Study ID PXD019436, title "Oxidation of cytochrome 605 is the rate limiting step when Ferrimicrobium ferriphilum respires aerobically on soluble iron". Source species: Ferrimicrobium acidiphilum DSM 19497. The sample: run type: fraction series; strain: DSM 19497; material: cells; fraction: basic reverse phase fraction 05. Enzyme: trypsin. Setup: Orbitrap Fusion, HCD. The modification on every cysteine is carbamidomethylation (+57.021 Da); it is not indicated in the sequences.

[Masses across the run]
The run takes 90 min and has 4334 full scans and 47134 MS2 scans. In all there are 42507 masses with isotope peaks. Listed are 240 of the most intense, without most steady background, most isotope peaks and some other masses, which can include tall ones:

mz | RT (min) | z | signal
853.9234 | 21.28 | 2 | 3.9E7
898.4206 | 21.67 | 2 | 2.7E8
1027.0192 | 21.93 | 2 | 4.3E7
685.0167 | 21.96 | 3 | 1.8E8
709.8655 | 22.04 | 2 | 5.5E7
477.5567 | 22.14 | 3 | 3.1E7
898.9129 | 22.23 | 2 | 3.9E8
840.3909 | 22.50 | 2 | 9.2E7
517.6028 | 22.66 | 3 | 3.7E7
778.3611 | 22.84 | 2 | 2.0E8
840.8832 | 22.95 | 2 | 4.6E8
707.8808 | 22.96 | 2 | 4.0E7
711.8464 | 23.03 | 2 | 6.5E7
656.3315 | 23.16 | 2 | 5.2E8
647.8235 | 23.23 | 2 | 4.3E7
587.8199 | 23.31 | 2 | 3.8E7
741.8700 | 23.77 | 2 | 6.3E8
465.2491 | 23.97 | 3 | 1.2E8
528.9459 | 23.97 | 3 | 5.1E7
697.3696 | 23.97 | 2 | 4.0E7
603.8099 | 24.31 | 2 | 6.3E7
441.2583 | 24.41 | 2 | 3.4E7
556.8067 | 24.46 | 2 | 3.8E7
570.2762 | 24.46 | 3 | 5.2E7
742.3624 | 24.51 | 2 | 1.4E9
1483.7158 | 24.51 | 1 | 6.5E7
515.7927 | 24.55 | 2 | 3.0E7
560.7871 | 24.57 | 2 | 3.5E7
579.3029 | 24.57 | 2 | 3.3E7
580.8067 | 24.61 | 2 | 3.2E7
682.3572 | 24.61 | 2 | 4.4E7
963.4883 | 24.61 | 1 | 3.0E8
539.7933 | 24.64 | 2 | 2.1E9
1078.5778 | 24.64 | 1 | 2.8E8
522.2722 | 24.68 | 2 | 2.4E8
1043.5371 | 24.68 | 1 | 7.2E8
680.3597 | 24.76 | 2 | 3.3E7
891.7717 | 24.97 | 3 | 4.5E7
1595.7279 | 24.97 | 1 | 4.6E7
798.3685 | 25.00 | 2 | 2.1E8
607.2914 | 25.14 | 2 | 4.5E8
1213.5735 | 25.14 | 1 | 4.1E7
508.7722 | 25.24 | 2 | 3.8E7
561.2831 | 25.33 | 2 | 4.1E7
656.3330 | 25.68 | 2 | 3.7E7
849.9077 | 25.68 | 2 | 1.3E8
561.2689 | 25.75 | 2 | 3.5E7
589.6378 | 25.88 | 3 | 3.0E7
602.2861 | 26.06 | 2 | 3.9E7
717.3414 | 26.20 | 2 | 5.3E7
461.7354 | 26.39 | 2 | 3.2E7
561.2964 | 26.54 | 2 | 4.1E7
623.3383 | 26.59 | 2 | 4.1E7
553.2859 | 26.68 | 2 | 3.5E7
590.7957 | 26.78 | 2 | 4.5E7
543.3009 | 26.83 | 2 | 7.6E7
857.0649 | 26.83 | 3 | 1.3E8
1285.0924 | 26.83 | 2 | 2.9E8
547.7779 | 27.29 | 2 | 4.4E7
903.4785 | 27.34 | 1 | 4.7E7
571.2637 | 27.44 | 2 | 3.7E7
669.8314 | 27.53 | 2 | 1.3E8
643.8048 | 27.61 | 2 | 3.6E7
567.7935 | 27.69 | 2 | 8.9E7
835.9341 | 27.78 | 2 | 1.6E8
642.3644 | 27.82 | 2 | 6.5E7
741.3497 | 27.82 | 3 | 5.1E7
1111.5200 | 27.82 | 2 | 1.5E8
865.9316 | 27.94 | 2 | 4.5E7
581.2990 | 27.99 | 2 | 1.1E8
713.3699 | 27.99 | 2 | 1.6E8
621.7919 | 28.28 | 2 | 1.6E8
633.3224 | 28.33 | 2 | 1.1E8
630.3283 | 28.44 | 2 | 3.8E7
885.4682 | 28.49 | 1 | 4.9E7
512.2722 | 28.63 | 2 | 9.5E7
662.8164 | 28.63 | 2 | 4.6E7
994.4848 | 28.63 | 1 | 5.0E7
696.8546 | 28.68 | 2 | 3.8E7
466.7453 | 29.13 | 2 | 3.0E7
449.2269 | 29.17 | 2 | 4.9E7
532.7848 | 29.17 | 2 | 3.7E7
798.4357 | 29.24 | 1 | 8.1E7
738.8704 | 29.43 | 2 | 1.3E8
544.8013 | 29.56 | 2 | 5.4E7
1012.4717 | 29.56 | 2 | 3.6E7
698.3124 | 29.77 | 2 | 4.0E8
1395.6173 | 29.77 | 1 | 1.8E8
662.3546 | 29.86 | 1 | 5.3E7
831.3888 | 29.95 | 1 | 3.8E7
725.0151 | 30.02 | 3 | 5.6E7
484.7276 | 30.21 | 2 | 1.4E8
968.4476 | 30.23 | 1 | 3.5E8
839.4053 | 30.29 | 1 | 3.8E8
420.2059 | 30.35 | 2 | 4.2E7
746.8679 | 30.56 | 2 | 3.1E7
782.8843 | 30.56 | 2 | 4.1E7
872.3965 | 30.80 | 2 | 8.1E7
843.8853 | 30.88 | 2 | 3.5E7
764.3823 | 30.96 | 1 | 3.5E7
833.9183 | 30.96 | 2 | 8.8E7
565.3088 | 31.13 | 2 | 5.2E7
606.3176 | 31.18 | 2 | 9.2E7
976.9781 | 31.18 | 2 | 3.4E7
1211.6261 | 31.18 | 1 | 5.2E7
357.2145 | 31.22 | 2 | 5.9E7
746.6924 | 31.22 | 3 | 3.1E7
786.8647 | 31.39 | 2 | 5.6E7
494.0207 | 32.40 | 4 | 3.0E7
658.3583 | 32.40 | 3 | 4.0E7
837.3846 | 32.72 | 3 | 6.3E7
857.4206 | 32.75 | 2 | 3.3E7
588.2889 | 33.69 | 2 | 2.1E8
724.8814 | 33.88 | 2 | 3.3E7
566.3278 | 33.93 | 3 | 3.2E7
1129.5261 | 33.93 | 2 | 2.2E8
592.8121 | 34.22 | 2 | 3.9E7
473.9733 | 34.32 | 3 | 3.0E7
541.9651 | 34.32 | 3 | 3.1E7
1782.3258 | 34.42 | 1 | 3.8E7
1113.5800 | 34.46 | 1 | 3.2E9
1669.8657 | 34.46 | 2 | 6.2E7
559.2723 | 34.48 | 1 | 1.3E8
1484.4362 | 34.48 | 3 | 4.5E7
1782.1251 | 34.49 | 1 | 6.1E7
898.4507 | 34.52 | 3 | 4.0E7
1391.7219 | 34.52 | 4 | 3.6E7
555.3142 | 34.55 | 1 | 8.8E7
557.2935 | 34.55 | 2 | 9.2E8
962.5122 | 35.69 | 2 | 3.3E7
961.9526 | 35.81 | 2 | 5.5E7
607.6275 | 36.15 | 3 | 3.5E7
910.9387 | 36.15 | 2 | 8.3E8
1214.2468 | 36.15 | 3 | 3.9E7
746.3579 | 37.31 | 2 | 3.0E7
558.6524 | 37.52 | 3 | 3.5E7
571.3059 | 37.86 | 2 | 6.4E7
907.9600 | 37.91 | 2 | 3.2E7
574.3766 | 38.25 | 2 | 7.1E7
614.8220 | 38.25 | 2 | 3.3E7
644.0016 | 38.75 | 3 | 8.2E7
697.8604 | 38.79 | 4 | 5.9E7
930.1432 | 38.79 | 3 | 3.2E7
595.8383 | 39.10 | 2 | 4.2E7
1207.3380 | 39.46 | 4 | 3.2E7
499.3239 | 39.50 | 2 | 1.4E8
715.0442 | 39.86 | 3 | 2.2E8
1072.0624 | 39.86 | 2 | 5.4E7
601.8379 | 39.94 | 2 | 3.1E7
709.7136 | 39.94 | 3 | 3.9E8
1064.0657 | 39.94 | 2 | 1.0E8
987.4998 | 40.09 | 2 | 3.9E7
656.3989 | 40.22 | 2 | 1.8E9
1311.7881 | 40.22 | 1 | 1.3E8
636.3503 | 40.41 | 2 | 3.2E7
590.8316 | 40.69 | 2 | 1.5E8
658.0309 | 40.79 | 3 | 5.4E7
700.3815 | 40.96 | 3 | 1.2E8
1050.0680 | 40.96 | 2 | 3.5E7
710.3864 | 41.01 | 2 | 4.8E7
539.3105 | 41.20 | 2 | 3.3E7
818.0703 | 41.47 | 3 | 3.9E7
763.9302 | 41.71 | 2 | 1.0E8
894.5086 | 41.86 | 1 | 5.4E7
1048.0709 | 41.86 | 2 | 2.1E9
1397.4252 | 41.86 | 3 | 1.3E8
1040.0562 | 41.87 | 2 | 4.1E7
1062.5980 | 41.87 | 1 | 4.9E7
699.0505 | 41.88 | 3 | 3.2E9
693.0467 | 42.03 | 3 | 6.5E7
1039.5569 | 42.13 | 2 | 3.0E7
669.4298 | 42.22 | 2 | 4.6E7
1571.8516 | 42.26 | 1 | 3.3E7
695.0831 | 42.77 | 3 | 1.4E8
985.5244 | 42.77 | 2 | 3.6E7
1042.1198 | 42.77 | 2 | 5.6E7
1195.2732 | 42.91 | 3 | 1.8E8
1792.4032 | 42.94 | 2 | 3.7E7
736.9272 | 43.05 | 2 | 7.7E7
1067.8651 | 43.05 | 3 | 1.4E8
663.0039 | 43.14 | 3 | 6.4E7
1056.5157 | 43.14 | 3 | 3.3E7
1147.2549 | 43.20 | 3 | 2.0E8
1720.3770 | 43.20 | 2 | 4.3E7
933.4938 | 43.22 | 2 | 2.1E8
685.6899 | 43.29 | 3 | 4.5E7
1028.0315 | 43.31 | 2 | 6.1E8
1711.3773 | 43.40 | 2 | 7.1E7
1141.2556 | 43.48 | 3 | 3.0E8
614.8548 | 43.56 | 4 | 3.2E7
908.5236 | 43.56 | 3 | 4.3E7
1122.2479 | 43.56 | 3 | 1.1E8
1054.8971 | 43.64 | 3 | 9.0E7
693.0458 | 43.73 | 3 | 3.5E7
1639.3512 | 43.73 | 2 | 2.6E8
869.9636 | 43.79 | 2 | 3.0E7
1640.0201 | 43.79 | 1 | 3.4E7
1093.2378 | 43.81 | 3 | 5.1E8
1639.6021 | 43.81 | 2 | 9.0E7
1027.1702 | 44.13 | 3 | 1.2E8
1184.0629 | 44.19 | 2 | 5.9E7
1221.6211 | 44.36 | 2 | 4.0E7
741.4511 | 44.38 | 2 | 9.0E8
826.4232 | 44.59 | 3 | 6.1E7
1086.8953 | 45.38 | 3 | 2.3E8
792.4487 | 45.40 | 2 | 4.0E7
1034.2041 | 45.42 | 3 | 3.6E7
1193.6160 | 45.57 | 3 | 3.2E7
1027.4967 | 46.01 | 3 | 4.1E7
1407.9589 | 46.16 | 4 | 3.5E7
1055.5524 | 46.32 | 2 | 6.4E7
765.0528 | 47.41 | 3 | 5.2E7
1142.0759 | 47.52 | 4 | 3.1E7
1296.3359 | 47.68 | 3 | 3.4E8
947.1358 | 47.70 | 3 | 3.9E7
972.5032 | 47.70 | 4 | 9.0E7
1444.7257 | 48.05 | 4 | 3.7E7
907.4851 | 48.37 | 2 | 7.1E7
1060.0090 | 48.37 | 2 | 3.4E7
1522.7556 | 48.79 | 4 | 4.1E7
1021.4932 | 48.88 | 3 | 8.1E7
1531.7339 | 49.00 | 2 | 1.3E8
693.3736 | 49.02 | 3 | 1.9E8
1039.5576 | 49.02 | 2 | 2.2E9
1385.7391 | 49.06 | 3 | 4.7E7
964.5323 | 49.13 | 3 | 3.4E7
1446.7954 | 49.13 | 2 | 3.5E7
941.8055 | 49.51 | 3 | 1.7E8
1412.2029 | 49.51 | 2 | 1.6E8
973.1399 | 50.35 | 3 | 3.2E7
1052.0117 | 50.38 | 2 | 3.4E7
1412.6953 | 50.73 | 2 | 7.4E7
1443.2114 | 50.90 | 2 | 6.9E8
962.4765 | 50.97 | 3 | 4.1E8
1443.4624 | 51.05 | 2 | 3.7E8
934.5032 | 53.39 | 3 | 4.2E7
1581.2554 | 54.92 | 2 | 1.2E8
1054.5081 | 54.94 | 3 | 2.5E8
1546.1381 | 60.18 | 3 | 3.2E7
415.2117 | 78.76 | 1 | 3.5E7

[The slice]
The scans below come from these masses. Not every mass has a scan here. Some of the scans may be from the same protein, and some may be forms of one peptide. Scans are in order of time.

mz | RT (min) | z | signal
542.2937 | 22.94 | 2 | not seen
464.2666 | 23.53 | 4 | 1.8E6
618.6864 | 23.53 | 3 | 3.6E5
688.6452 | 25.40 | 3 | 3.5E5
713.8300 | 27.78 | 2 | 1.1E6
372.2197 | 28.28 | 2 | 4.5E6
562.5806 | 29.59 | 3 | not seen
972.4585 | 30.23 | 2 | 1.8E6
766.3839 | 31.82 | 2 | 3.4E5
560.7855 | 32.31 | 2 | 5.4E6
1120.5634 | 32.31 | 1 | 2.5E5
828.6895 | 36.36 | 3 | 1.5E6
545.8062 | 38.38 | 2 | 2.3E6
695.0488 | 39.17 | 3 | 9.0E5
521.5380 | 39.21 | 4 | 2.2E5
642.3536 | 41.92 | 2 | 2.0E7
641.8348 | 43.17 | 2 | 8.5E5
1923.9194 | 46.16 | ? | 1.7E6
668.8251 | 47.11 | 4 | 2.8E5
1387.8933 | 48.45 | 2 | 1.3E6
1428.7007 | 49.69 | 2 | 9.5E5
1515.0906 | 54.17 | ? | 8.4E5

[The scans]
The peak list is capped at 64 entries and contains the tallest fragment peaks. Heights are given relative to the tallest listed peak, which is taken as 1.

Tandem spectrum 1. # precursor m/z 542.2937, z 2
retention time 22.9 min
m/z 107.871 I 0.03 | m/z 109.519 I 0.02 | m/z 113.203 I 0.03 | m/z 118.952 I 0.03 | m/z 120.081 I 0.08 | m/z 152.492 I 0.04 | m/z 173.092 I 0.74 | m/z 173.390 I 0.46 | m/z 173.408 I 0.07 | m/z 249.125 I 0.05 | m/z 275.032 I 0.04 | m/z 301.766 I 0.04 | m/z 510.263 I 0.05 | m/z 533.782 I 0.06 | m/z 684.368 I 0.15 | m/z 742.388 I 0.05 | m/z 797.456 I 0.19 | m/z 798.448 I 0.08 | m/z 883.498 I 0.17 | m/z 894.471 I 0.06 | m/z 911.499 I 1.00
Proposed sequence: ISRPTELNPG
Assignment confidence: 75%
Peak labels: 173.092 (y2); 533.782 (parent-NH3++); 684.368 (b6); 797.456 (b7); 883.498 (a8); 894.471 (b8-NH3); 911.499 (b8)

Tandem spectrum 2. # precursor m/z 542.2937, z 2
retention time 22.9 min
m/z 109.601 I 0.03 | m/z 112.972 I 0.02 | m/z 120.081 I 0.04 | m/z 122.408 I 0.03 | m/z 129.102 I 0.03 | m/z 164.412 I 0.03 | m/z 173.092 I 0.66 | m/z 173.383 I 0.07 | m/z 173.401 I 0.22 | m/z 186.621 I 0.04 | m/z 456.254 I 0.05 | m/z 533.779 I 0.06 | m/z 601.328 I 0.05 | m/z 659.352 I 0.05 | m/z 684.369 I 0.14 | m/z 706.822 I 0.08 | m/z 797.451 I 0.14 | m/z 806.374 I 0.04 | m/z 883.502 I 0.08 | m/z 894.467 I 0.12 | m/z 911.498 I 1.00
Proposed sequence: ISRPTELNPG
Assignment confidence: 75%
Peak labels: 173.092 (y2); 456.254 (b8++); 533.779 (parent-NH3++); 684.369 (b6); 797.451 (b7); 883.502 (a8); 894.467 (b8-NH3); 911.498 (b8)

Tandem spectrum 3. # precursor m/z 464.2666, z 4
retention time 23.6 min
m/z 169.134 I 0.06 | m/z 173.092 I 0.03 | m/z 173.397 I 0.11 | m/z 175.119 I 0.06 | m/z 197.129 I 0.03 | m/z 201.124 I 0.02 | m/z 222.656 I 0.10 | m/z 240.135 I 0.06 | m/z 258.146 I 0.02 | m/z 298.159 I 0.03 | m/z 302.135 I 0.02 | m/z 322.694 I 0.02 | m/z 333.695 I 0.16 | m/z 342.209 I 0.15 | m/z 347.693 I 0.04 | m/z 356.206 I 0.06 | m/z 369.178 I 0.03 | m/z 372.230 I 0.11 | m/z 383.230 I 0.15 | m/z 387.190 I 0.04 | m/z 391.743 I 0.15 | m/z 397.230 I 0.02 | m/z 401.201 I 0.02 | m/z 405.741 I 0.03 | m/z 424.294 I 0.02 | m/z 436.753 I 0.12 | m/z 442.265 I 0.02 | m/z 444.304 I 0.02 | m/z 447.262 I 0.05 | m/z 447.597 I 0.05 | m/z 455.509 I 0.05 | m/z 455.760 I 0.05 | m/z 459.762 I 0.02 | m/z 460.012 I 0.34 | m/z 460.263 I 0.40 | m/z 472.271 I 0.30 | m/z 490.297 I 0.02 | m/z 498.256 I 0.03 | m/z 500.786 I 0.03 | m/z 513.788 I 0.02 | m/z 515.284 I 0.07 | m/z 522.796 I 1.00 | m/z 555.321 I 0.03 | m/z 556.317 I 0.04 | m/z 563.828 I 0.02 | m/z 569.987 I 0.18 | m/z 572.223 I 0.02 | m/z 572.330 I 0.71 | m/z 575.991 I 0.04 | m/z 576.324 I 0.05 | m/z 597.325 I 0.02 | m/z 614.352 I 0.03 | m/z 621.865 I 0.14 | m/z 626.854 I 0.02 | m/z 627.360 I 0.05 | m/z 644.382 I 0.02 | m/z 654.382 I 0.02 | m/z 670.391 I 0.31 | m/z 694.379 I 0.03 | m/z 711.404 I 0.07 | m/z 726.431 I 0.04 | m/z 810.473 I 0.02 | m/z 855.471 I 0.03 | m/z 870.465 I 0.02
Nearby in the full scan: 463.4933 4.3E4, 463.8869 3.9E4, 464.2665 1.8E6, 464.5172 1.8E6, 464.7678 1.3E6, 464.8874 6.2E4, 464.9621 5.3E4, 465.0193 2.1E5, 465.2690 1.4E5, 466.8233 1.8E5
Proposed sequence: KEEKPVVTAEVAELRR
Assignment confidence: 99%
Peak labels: 169.134 (int(PV-CO)); 173.092 (int(TA)); 175.119 (y1); 197.129 (int(PV)); 201.124 (int(VT)); 222.656 (y3++); 240.135 (b2-H2O); 258.146 (b2); 298.159 (b5-NH3++); 302.135 (int(TAE)); 322.694 (y5++); 347.693 (b6-NH3++); 356.206 (b6++); 369.178 (b3-H2O); 372.230 (y6++); 387.190 (b3); 397.230 (b7-NH3++); 405.741 (b7++); 424.294 (int(KPVV)); 436.753 (y7++); 444.304 (y3); 447.262 (y12+++); 447.597 (y12+++ isotope); 459.762 (parent-H2O++++); 460.012 (parent-NH3++++); 460.263 (parent-NH3++++ isotope); 472.271 (y8++); 498.256 (b4-NH3); 513.788 (y9-H2O++); 515.284 (b4); 522.796 (y9++); 556.317 (y4-NH3); 572.330 (y10++); 575.991 (y15+++); 576.324 (y15+++ isotope); 597.325 (b11-NH3++); 621.865 (y11++); 627.360 (y5-NH3); 644.382 (y5); 670.391 (y12++); 694.379 (b6-NH3); 711.404 (b6); 726.431 (y6-NH3); 810.473 (b7); 855.471 (y7-NH3)

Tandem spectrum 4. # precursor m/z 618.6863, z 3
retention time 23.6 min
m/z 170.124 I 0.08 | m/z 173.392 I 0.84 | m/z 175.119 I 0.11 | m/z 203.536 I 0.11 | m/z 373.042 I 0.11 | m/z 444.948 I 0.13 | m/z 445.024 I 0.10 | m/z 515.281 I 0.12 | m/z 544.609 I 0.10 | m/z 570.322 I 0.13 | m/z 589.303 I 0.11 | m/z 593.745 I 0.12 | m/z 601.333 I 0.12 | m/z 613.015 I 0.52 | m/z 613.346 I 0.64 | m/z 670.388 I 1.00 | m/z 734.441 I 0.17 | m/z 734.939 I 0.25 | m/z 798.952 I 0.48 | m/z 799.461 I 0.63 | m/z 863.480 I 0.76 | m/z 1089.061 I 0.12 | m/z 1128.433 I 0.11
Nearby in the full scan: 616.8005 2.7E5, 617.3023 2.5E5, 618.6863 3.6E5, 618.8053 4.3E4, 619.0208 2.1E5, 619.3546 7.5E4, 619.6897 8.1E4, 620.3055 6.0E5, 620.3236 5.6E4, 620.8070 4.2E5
Same neutral mass as scan 3, at another charge and at about the same time. The peaks in common include that scan's b4, y1 and y12++.
Proposed sequence: KEEKPVVTAEVAELRR
Assignment confidence: 90%
Peak labels: 175.119 (y1); 515.281 (b4); 613.015 (parent-NH3+++); 613.346 (y11-NH3++); 670.388 (y12++); 734.441 (y13++); 734.939 (y13++ isotope); 798.952 (y14++); 863.480 (y15++)

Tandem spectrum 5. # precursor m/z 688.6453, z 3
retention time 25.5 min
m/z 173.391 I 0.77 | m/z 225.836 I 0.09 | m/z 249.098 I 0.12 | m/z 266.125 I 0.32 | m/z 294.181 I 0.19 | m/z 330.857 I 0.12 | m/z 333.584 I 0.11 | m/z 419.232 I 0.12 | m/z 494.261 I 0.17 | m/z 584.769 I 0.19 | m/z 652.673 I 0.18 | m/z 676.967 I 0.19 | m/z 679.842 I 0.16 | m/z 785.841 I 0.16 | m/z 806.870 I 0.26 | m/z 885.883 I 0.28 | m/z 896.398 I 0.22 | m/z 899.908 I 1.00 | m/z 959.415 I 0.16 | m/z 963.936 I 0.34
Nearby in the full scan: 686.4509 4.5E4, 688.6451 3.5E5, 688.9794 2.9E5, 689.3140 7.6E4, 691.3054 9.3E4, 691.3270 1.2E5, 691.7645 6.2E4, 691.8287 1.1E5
Proposed sequence: HQWGYRPQN(deam)GETDAEFK
Assignment confidence: 80%
Also possible: HQWGYRPQ(deam)NGETDAEFK - 5%
Peak labels (first sequence): 249.098 (b2-NH3); 266.125 (b2); 294.181 (y2); 494.261 (y4); 584.769 (b9++); 785.841 (b13++); 806.870 (y14++); 885.883 (b15++); 896.398 (y8); 899.908 (y15++); 959.415 (b16++); 963.936 (y16++)

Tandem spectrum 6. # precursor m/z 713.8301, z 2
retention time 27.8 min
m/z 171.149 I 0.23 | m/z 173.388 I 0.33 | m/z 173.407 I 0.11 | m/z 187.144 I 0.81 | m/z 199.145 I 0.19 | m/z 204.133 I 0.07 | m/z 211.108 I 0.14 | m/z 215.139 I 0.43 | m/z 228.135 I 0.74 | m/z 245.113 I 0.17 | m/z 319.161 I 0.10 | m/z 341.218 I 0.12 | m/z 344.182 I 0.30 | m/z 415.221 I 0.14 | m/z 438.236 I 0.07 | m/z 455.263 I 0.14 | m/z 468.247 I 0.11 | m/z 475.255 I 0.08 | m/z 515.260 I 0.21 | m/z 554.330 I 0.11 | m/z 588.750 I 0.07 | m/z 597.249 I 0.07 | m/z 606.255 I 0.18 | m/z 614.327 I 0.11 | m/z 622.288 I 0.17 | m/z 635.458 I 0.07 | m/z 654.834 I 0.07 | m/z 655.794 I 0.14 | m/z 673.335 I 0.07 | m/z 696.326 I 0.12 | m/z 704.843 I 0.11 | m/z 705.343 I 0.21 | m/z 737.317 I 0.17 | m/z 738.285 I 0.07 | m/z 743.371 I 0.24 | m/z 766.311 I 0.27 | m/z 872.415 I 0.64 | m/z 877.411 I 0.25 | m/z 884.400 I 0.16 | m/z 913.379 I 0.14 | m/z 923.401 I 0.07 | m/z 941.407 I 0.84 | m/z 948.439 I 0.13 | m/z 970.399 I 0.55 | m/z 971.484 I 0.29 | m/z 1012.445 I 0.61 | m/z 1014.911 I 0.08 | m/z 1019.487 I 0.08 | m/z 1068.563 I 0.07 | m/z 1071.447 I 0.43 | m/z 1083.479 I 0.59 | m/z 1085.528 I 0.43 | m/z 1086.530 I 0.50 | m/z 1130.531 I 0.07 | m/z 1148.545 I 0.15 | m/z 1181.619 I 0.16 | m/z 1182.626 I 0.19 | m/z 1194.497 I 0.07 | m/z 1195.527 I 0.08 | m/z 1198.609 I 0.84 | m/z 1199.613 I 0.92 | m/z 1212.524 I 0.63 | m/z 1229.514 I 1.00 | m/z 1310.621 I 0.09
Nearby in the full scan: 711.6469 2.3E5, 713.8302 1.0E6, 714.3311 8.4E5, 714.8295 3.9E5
Proposed sequence: TLEAAGFDM(ox)GVDGK
Assignment confidence: 99%
Peak labels: 187.144 (a2); 204.133 (y2); 215.139 (b2); 319.161 (y3); 344.182 (b3); 415.221 (b4); 468.247 (b5-H2O); 475.255 (y5); 622.288 (y6); 737.317 (y7); 877.411 (y9-CH4SO); 923.401 (y9-H2O); 941.407 (y9); 948.439 (y10-CH4SO); 1012.445 (y10); 1019.487 (y11-CH4SO); 1083.479 (y11); 1212.524 (y12)

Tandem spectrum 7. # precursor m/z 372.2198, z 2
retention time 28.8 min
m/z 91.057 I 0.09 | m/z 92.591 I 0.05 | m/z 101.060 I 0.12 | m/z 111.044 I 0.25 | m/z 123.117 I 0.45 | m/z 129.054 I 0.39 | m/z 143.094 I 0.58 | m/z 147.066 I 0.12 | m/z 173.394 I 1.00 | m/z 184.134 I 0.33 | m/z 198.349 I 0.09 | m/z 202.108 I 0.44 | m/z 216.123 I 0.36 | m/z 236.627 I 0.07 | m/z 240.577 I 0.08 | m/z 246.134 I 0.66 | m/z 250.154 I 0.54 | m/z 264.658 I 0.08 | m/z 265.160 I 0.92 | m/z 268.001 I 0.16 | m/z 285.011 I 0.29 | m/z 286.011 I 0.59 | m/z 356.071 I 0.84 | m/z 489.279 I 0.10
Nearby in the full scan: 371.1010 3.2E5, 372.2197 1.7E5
Proposed sequence: none found

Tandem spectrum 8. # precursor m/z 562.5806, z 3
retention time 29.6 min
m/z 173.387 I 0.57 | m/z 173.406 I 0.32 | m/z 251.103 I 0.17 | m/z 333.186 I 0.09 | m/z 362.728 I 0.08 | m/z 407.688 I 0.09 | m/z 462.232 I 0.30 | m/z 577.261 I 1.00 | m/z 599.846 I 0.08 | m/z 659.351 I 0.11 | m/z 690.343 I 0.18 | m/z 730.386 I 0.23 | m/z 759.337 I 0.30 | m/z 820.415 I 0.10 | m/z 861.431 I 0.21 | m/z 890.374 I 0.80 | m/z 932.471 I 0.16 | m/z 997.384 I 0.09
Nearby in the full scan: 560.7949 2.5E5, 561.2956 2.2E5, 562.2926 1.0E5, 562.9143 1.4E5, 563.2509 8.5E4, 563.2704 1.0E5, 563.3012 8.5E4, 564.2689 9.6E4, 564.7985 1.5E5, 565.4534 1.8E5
Proposed sequence: DYDTCVAMAQEQVR
Assignment confidence: 90%
Peak labels: 251.103 (a2); 659.351 (y5); 730.386 (y6); 861.431 (y7); 932.471 (y8)

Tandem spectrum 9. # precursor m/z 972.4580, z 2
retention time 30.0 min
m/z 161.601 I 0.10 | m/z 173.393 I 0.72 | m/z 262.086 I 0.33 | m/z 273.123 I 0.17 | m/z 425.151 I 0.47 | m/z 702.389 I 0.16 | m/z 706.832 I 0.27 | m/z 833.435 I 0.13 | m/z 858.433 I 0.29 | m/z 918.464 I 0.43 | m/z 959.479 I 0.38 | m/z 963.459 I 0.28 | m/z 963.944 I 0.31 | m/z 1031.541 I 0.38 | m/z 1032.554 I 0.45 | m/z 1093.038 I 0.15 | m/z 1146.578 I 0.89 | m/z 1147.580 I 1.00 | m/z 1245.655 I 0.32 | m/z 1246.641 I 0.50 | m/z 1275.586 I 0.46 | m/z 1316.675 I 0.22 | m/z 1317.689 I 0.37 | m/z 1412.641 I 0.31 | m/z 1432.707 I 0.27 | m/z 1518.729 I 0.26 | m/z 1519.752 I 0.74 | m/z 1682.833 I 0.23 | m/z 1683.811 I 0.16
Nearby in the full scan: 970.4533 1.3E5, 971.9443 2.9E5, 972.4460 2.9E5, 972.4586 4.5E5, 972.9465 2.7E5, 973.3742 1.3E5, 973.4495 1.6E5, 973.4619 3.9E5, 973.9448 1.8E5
Proposed sequence: (ac)-TFIQHNSDTPQSIEER
Assignment confidence: 85%
Peak labels: 273.123 (b2-H2O); 706.832 (y12++); 858.433 (y7); 959.479 (y8); 963.459 (parent-H2O++); 963.944 (parent-NH3++); 1275.586 (y11); 1412.641 (y12)
Another precursor seems to contribute: M(ox)NYSDAVDLSENQTLAR (2+, m/z 971.94): 262.086 (b2); 425.151 (b3); 702.389 (y6); 918.464 (y8); 1146.578 (y10); 1316.675 (y12)

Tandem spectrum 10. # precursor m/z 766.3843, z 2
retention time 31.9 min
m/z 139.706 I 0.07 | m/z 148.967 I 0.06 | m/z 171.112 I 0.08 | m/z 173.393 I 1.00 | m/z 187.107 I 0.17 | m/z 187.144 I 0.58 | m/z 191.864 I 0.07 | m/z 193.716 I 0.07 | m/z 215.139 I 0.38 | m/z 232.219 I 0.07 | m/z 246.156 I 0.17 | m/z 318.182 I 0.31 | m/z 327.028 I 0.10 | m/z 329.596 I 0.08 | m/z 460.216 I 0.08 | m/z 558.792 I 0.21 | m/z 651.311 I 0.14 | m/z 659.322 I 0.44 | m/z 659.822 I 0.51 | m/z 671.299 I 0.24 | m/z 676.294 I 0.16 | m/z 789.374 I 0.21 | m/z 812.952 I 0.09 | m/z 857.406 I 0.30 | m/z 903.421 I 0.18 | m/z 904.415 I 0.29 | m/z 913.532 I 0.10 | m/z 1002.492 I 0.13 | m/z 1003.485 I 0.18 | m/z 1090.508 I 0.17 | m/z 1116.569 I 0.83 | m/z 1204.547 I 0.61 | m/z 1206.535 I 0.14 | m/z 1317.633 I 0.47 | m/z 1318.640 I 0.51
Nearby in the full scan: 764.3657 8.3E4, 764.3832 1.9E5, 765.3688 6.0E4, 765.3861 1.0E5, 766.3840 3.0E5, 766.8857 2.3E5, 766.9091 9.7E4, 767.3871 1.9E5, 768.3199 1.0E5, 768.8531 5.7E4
Proposed sequence: TILNSVN(deam)LEEGDAR
Assignment confidence: 60%
Also possible: TILN(deam)SVNLEEGDAR - 20%
Peak labels (first sequence): 187.144 (a2); 215.139 (b2); 246.156 (y2); 659.322 (y12++); 659.822 (y12++ isotope); 676.294 (y6); 789.374 (y7); 904.415 (y8); 1003.485 (y9); 1090.508 (y10); 1204.547 (y11); 1317.633 (y12); 1318.640 (y12 isotope)

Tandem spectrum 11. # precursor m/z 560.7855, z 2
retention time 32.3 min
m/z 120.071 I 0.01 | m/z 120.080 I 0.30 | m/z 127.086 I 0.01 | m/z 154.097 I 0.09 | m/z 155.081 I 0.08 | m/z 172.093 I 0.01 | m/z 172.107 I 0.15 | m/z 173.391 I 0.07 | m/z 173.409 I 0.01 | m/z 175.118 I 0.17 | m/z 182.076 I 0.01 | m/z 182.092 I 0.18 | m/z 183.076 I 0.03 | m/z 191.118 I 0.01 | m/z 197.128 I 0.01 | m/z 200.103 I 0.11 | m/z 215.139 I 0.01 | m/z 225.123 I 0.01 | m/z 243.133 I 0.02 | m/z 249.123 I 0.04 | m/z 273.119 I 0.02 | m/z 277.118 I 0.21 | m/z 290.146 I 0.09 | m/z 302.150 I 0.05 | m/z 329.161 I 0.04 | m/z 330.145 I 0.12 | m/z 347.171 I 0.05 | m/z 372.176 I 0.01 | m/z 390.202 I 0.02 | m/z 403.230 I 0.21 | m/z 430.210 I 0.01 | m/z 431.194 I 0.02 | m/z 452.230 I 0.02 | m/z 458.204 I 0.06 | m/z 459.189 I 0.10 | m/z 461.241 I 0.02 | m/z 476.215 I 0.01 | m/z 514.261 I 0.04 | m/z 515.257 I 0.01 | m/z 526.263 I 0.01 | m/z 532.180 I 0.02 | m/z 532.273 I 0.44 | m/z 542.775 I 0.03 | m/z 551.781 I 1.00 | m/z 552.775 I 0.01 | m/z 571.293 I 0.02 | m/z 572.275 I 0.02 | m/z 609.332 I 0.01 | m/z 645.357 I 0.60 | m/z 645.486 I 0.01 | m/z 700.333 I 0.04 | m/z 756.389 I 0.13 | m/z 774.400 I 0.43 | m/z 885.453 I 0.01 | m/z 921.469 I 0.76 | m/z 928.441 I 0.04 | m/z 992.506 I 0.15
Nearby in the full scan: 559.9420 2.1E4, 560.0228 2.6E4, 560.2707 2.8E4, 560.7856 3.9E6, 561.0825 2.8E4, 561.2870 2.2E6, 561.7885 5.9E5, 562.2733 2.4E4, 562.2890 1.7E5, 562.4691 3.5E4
Proposed sequence: QAFELEIDR
Assignment confidence: 99%
Peak labels: 120.080 (imm F); 172.107 (a2); 175.118 (y1); 182.092 (b2-H2O); 183.076 (b2-NH3); 200.103 (b2); 215.139 (int(EL-CO)); 225.123 (int(EL-H2O)); 243.133 (int(EL)); 249.123 (int(FE-CO)); 273.119 (y2-NH3); 277.118 (int(FE)); 290.146 (y2); 329.161 (b3-H2O); 330.145 (b3-NH3); 347.171 (b3); 372.176 (int(ELE)); 390.202 (int(FEL)); 403.230 (y3); 452.230 (y7-H2O++); 458.204 (b4-H2O); 459.189 (b4-NH3); 461.241 (y7++); 476.215 (b4); 514.261 (y4-H2O); 532.273 (y4); 551.781 (parent-H2O++); 571.293 (b5-H2O); 572.275 (b5-NH3); 645.357 (y5); 700.333 (b6-H2O); 756.389 (y6-H2O); 774.400 (y6); 921.469 (y7); 928.441 (b8-H2O); 992.506 (y8)

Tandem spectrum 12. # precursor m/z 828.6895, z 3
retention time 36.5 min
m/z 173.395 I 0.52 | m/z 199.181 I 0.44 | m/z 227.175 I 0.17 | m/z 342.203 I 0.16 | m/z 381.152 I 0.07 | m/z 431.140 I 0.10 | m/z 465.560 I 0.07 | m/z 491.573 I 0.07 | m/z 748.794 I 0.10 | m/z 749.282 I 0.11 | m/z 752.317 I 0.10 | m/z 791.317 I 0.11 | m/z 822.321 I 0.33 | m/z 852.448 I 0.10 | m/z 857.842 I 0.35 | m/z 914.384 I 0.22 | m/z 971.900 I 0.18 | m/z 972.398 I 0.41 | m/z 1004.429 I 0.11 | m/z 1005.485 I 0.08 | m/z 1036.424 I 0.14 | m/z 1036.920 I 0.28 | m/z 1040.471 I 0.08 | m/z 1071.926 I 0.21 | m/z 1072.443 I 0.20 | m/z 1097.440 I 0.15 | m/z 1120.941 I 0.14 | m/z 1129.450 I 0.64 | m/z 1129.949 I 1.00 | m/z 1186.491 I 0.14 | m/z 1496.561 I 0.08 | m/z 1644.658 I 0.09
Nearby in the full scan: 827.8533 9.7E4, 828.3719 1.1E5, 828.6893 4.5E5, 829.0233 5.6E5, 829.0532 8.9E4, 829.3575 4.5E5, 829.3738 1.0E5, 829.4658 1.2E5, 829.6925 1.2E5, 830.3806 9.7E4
Proposed sequence: LLDAEDLAFSEM(ox)EHDFEEGDR
Assignment confidence: 90%
Peak labels: 199.181 (a2); 227.175 (b2); 342.203 (b3); 431.140 (int(DAED)); 748.794 (y12++); 752.317 (y6); 822.321 (y13++); 857.842 (y14++); 914.384 (y15++); 971.900 (y16++); 972.398 (y16++ isotope); 1036.424 (y17++); 1036.920 (y17++ isotope); 1071.926 (y18++); 1120.941 (y19-NH3++); 1129.450 (y19++); 1129.949 (y19++ isotope); 1496.561 (y12)

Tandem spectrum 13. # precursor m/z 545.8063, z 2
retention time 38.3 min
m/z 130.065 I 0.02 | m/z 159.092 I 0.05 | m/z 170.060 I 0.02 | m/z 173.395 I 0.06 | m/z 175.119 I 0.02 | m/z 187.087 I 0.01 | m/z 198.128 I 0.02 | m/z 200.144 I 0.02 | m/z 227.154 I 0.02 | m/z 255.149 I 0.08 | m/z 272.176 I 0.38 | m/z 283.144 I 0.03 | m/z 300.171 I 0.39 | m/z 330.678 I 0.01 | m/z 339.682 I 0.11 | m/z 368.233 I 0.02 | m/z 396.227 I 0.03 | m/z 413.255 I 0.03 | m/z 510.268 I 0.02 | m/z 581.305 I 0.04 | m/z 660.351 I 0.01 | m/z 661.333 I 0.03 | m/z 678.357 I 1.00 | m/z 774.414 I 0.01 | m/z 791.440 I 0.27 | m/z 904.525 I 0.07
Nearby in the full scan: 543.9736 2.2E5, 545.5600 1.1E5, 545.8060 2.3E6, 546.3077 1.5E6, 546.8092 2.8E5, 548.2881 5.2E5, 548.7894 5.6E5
Proposed sequence: WLIPATSFR
Assignment confidence: 99%
Peak labels: 159.092 (imm W); 175.119 (y1); 272.176 (a2); 300.171 (b2); 330.678 (y6-H2O++); 339.682 (y6++); 396.227 (y7++); 413.255 (b3); 510.268 (y4); 581.305 (y5); 660.351 (y6-H2O); 661.333 (y6-NH3); 678.357 (y6); 774.414 (y7-NH3); 791.440 (y7); 904.525 (y8)

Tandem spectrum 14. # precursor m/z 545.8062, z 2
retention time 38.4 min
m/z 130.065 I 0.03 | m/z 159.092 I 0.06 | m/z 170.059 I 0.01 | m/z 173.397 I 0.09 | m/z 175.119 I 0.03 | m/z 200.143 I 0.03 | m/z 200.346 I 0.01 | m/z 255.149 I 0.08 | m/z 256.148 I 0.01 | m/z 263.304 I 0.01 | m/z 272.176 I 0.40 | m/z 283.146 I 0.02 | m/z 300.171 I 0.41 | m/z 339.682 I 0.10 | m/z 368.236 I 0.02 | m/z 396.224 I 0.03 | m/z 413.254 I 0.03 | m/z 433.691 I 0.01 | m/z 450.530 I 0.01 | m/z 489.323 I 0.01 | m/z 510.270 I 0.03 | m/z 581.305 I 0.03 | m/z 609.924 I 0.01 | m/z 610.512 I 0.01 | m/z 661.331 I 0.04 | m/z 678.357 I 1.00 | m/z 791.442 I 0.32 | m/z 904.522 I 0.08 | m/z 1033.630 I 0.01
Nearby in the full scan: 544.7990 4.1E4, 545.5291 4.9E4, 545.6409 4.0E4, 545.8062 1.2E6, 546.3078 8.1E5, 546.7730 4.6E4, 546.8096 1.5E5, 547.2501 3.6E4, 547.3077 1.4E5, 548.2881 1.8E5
Same precursor as scan 13 and at about the same time. Recurring here: that scan's y1, y4, y5, y6, y6++, y7, y7++ and y8.
Proposed sequence: WLIPATSFR
Assignment confidence: 99%
Peak labels: 159.092 (imm W); 175.119 (y1); 272.176 (a2); 300.171 (b2); 339.682 (y6++); 396.224 (y7++); 413.254 (b3); 510.270 (y4); 581.305 (y5); 661.331 (y6-NH3); 678.357 (y6); 791.442 (y7); 904.522 (y8)

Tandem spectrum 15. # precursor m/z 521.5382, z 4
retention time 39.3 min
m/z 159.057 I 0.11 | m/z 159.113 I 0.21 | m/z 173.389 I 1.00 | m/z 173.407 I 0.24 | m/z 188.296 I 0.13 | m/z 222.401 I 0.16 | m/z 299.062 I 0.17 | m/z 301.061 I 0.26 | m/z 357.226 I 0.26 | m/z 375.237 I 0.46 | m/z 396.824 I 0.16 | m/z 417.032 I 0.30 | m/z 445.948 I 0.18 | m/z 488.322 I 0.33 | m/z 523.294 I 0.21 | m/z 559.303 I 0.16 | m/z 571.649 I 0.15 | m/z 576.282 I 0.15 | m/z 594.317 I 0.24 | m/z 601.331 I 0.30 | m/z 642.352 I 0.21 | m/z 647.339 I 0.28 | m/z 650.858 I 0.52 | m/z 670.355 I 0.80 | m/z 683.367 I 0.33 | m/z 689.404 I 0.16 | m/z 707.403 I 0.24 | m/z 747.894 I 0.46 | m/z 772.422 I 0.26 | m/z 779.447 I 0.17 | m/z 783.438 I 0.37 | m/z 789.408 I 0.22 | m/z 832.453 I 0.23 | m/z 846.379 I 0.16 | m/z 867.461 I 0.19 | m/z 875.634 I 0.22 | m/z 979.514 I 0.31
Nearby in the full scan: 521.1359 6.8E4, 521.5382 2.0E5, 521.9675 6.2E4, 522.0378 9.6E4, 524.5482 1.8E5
Proposed sequence: RLSPSELIAHFNETISLR
Assignment confidence: 99%
Peak labels: 357.226 (b3); 375.237 (y3); 488.322 (y4); 523.294 (b5-H2O); 594.317 (y10++); 642.352 (y11-NH3++); 650.858 (y11++); 670.355 (b6); 683.367 (b12++); 707.403 (y12++); 747.894 (b13++); 783.438 (b7); 789.408 (b14-H2O++); 832.453 (y7); 979.514 (y8)

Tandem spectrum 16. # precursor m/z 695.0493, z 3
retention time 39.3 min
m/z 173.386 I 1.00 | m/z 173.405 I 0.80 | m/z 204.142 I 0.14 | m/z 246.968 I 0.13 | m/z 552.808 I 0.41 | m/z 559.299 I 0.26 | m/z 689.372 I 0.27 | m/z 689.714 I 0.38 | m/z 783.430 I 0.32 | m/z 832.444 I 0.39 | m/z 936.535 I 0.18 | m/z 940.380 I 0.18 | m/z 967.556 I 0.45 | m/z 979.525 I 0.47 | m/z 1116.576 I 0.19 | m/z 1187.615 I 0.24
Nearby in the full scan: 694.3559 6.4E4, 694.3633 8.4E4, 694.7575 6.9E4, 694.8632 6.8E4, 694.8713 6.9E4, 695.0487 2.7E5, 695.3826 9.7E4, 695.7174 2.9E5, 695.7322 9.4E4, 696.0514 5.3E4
The same neutral mass as scan 15, at another charge and at about the same time. Recurring here: scan 15's b7, y7 and y8.
Proposed sequence: RLSPSELIAHFNETISLR
Assignment confidence: 90%
Peak labels: 552.808 (b10++); 689.372 (parent-NH3+++); 783.430 (b7); 832.444 (y7); 967.556 (b9); 979.525 (y8); 1116.576 (y9); 1187.615 (y10)

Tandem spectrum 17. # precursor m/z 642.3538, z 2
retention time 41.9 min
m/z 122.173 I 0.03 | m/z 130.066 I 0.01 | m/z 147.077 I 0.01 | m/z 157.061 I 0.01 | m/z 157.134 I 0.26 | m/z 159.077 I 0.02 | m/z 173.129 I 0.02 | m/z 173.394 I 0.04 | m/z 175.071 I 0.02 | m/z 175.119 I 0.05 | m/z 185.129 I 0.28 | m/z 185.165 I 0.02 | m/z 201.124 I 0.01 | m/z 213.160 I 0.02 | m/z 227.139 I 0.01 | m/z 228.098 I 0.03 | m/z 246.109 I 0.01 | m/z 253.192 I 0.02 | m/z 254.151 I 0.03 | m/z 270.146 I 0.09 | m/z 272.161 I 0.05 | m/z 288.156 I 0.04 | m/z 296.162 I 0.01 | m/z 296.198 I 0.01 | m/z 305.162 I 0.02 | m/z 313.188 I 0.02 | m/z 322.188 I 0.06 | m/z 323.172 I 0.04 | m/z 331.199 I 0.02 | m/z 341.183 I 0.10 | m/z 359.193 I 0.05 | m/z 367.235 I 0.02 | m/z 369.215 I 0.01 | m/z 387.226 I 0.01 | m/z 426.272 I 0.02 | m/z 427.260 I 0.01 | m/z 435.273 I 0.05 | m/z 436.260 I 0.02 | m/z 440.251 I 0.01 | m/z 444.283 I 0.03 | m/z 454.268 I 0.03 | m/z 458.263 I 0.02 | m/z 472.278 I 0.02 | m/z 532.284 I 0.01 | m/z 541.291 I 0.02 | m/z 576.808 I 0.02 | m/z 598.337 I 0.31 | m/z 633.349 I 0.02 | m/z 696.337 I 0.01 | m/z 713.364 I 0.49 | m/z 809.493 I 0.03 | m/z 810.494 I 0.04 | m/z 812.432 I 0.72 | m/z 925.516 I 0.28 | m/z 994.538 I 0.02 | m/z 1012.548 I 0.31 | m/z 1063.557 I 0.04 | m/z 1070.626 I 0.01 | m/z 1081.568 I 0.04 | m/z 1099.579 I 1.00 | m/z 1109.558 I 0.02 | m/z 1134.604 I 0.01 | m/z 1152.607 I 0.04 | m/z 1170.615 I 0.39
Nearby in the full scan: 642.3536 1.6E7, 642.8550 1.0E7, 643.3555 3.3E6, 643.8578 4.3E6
Proposed sequence: IASSLVDYIFR
Assignment confidence: 99%
Peak labels: 147.077 (int(SS-CO)); 157.061 (int(SS-H2O)); 157.134 (a2); 159.077 (int(AS)); 173.129 (int(SL-CO)); 175.071 (int(SS)); 175.119 (y1); 185.129 (b2); 185.165 (int(LV-CO)); 201.124 (int(SL)); 213.160 (int(LV)); 228.098 (int(ASS-H2O)); 246.109 (int(ASS)); 254.151 (b3-H2O); 270.146 (int(SSL-H2O)); 272.161 (b3); 288.156 (int(SSL)); 305.162 (y2-NH3); 322.188 (y2); 331.199 (a4); 341.183 (b4-H2O); 359.193 (b4); 387.226 (int(SSLV)); 435.273 (y3); 444.283 (a5); 454.268 (b5-H2O); 472.278 (b5); 541.291 (y9-H2O++); 576.808 (y10-H2O++); 598.337 (y4); 633.349 (parent-H2O++); 696.337 (y5-NH3); 713.364 (y5); 812.432 (y6); 925.516 (y7); 994.538 (y8-H2O); 1012.548 (y8); 1081.568 (y9-H2O); 1099.579 (y9); 1152.607 (y10-H2O); 1170.615 (y10)

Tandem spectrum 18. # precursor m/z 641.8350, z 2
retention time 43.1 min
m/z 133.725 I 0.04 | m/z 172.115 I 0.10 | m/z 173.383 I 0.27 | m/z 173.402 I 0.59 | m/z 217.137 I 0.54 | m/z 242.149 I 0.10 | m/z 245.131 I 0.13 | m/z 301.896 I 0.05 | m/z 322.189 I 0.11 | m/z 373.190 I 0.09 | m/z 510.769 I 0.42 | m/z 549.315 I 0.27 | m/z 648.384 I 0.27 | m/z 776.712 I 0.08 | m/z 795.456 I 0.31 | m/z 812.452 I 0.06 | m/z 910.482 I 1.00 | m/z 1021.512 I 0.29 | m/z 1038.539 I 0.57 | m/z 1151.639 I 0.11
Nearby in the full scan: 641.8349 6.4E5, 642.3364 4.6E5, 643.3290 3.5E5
Proposed sequence: MLQN(deam)FVNIFR
Assignment confidence: 99%
Peak labels: 217.137 (a2); 242.149 (int(LQ)); 245.131 (b2); 322.189 (y2); 373.190 (b3); 549.315 (y4); 648.384 (y5); 795.456 (y6); 910.482 (y7); 1021.512 (y8-NH3); 1038.539 (y8); 1151.639 (y9)

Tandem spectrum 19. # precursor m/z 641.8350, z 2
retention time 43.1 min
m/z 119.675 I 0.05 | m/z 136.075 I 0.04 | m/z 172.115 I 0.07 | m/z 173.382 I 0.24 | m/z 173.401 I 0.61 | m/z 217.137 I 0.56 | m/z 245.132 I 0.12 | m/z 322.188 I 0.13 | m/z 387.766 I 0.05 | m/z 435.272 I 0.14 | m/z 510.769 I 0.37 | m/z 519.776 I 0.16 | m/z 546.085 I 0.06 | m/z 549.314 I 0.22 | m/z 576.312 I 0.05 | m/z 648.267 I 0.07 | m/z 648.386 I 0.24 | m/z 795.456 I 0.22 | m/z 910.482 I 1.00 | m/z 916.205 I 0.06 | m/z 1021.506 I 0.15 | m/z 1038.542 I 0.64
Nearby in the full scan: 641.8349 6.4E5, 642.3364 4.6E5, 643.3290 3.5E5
Same precursor as scan 18 and at about the same time. Shared peaks include that scan's b2, y2, y4, y5, y6, y7 and y8.
Proposed sequence: MLQN(deam)FVNIFR
Assignment confidence: 99%
Peak labels: 217.137 (a2); 245.132 (b2); 322.188 (y2); 435.272 (y3); 519.776 (y8++); 549.314 (y4); 576.312 (y9++); 648.386 (y5); 795.456 (y6); 910.482 (y7); 1021.506 (y8-NH3); 1038.542 (y8)

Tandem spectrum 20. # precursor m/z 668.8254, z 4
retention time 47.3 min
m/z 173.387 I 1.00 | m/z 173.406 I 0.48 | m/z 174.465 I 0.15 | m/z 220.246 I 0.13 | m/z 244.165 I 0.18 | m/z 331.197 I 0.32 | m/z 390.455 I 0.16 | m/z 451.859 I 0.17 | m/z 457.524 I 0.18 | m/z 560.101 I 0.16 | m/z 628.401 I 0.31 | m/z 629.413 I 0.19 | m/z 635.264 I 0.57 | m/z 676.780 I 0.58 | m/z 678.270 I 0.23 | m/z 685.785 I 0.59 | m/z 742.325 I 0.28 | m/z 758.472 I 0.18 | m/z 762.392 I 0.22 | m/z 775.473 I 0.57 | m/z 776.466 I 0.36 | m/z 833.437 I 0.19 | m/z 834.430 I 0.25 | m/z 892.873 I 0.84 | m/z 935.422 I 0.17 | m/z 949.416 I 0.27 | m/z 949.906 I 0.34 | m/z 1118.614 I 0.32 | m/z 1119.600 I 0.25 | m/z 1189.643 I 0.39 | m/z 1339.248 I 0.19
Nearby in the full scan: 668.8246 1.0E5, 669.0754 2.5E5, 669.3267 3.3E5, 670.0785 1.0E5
Proposed sequence: NHGSFHESCVNTIADDLFALLSPK
Assignment confidence: 90%
Peak labels: 244.165 (y2); 331.197 (y3); 457.524 (b12+++); 628.401 (y6); 635.264 (b11++); 676.780 (b12-H2O++); 685.785 (b12++); 742.325 (b13++); 775.473 (y7); 892.873 (b16++); 949.416 (b17++); 1118.614 (y10); 1189.643 (y11)

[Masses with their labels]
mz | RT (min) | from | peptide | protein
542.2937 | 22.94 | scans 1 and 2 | ISRPTELNPG (uncertain) | odhI, if the peptide is right
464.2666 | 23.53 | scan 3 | KEEKPVVTAEVAELRR | nrdJ
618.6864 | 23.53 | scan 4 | KEEKPVVTAEVAELRR | nrdJ
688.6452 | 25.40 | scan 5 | HQWGYRPQN(deam)GETDAEFK (site uncertain) | metH
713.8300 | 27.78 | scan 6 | TLEAAGFDM(ox)GVDGK | nrdJ
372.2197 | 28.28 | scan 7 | unknown | -
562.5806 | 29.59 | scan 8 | DYDTCVAMAQEQVR | metH
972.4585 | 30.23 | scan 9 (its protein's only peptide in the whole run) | (ac)-TFIQHNSDTPQSIEER | Thioesterase superfamily protein (A0A0D8FWW7) (rests on one peptide)
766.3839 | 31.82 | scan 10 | TILNSVN(deam)LEEGDAR (site uncertain) | metH
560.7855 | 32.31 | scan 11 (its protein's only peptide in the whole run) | QAFELEIDR | mraZ (rests on one peptide)
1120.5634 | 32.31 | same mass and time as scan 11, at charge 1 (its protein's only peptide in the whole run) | QAFELEIDR | mraZ (rests on one peptide)
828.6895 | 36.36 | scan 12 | LLDAEDLAFSEM(ox)EHDFEEGDR | Uncharacterized protein (A0A0D8FSZ4)
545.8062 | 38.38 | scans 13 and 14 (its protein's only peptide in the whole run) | WLIPATSFR | Major facilitator superfamily protein (A0A0D8FX21) (rests on one peptide)
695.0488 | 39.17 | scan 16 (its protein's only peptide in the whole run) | RLSPSELIAHFNETISLR | Uncharacterized protein (A0A0D8FUC5) (rests on one peptide)
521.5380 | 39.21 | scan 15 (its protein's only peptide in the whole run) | RLSPSELIAHFNETISLR | Uncharacterized protein (A0A0D8FUC5) (rests on one peptide)
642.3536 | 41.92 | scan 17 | IASSLVDYIFR | nrdJ
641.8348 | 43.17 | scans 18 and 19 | MLQN(deam)FVNIFR | secY
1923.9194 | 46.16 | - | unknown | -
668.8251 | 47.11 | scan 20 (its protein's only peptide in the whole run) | NHGSFHESCVNTIADDLFALLSPK | queF (rests on one peptide)
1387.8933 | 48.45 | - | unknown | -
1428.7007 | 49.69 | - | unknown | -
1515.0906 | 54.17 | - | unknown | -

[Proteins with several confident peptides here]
- Scans 3, 4, 6 and 17: 3 peptides of Vitamin B12-dependent ribonucleotide reductase (nrdJ, A0A0D8FYV7). These scans cover residues 248-261, 691-706 and 810-820 of its 916 residues.
- Scans 5, 8 and 10: 3 peptides of Methionine synthase (metH, A0A0D8FYZ1). These scans cover residues 359-372, 429-442 and 924-940 of its 1153 residues.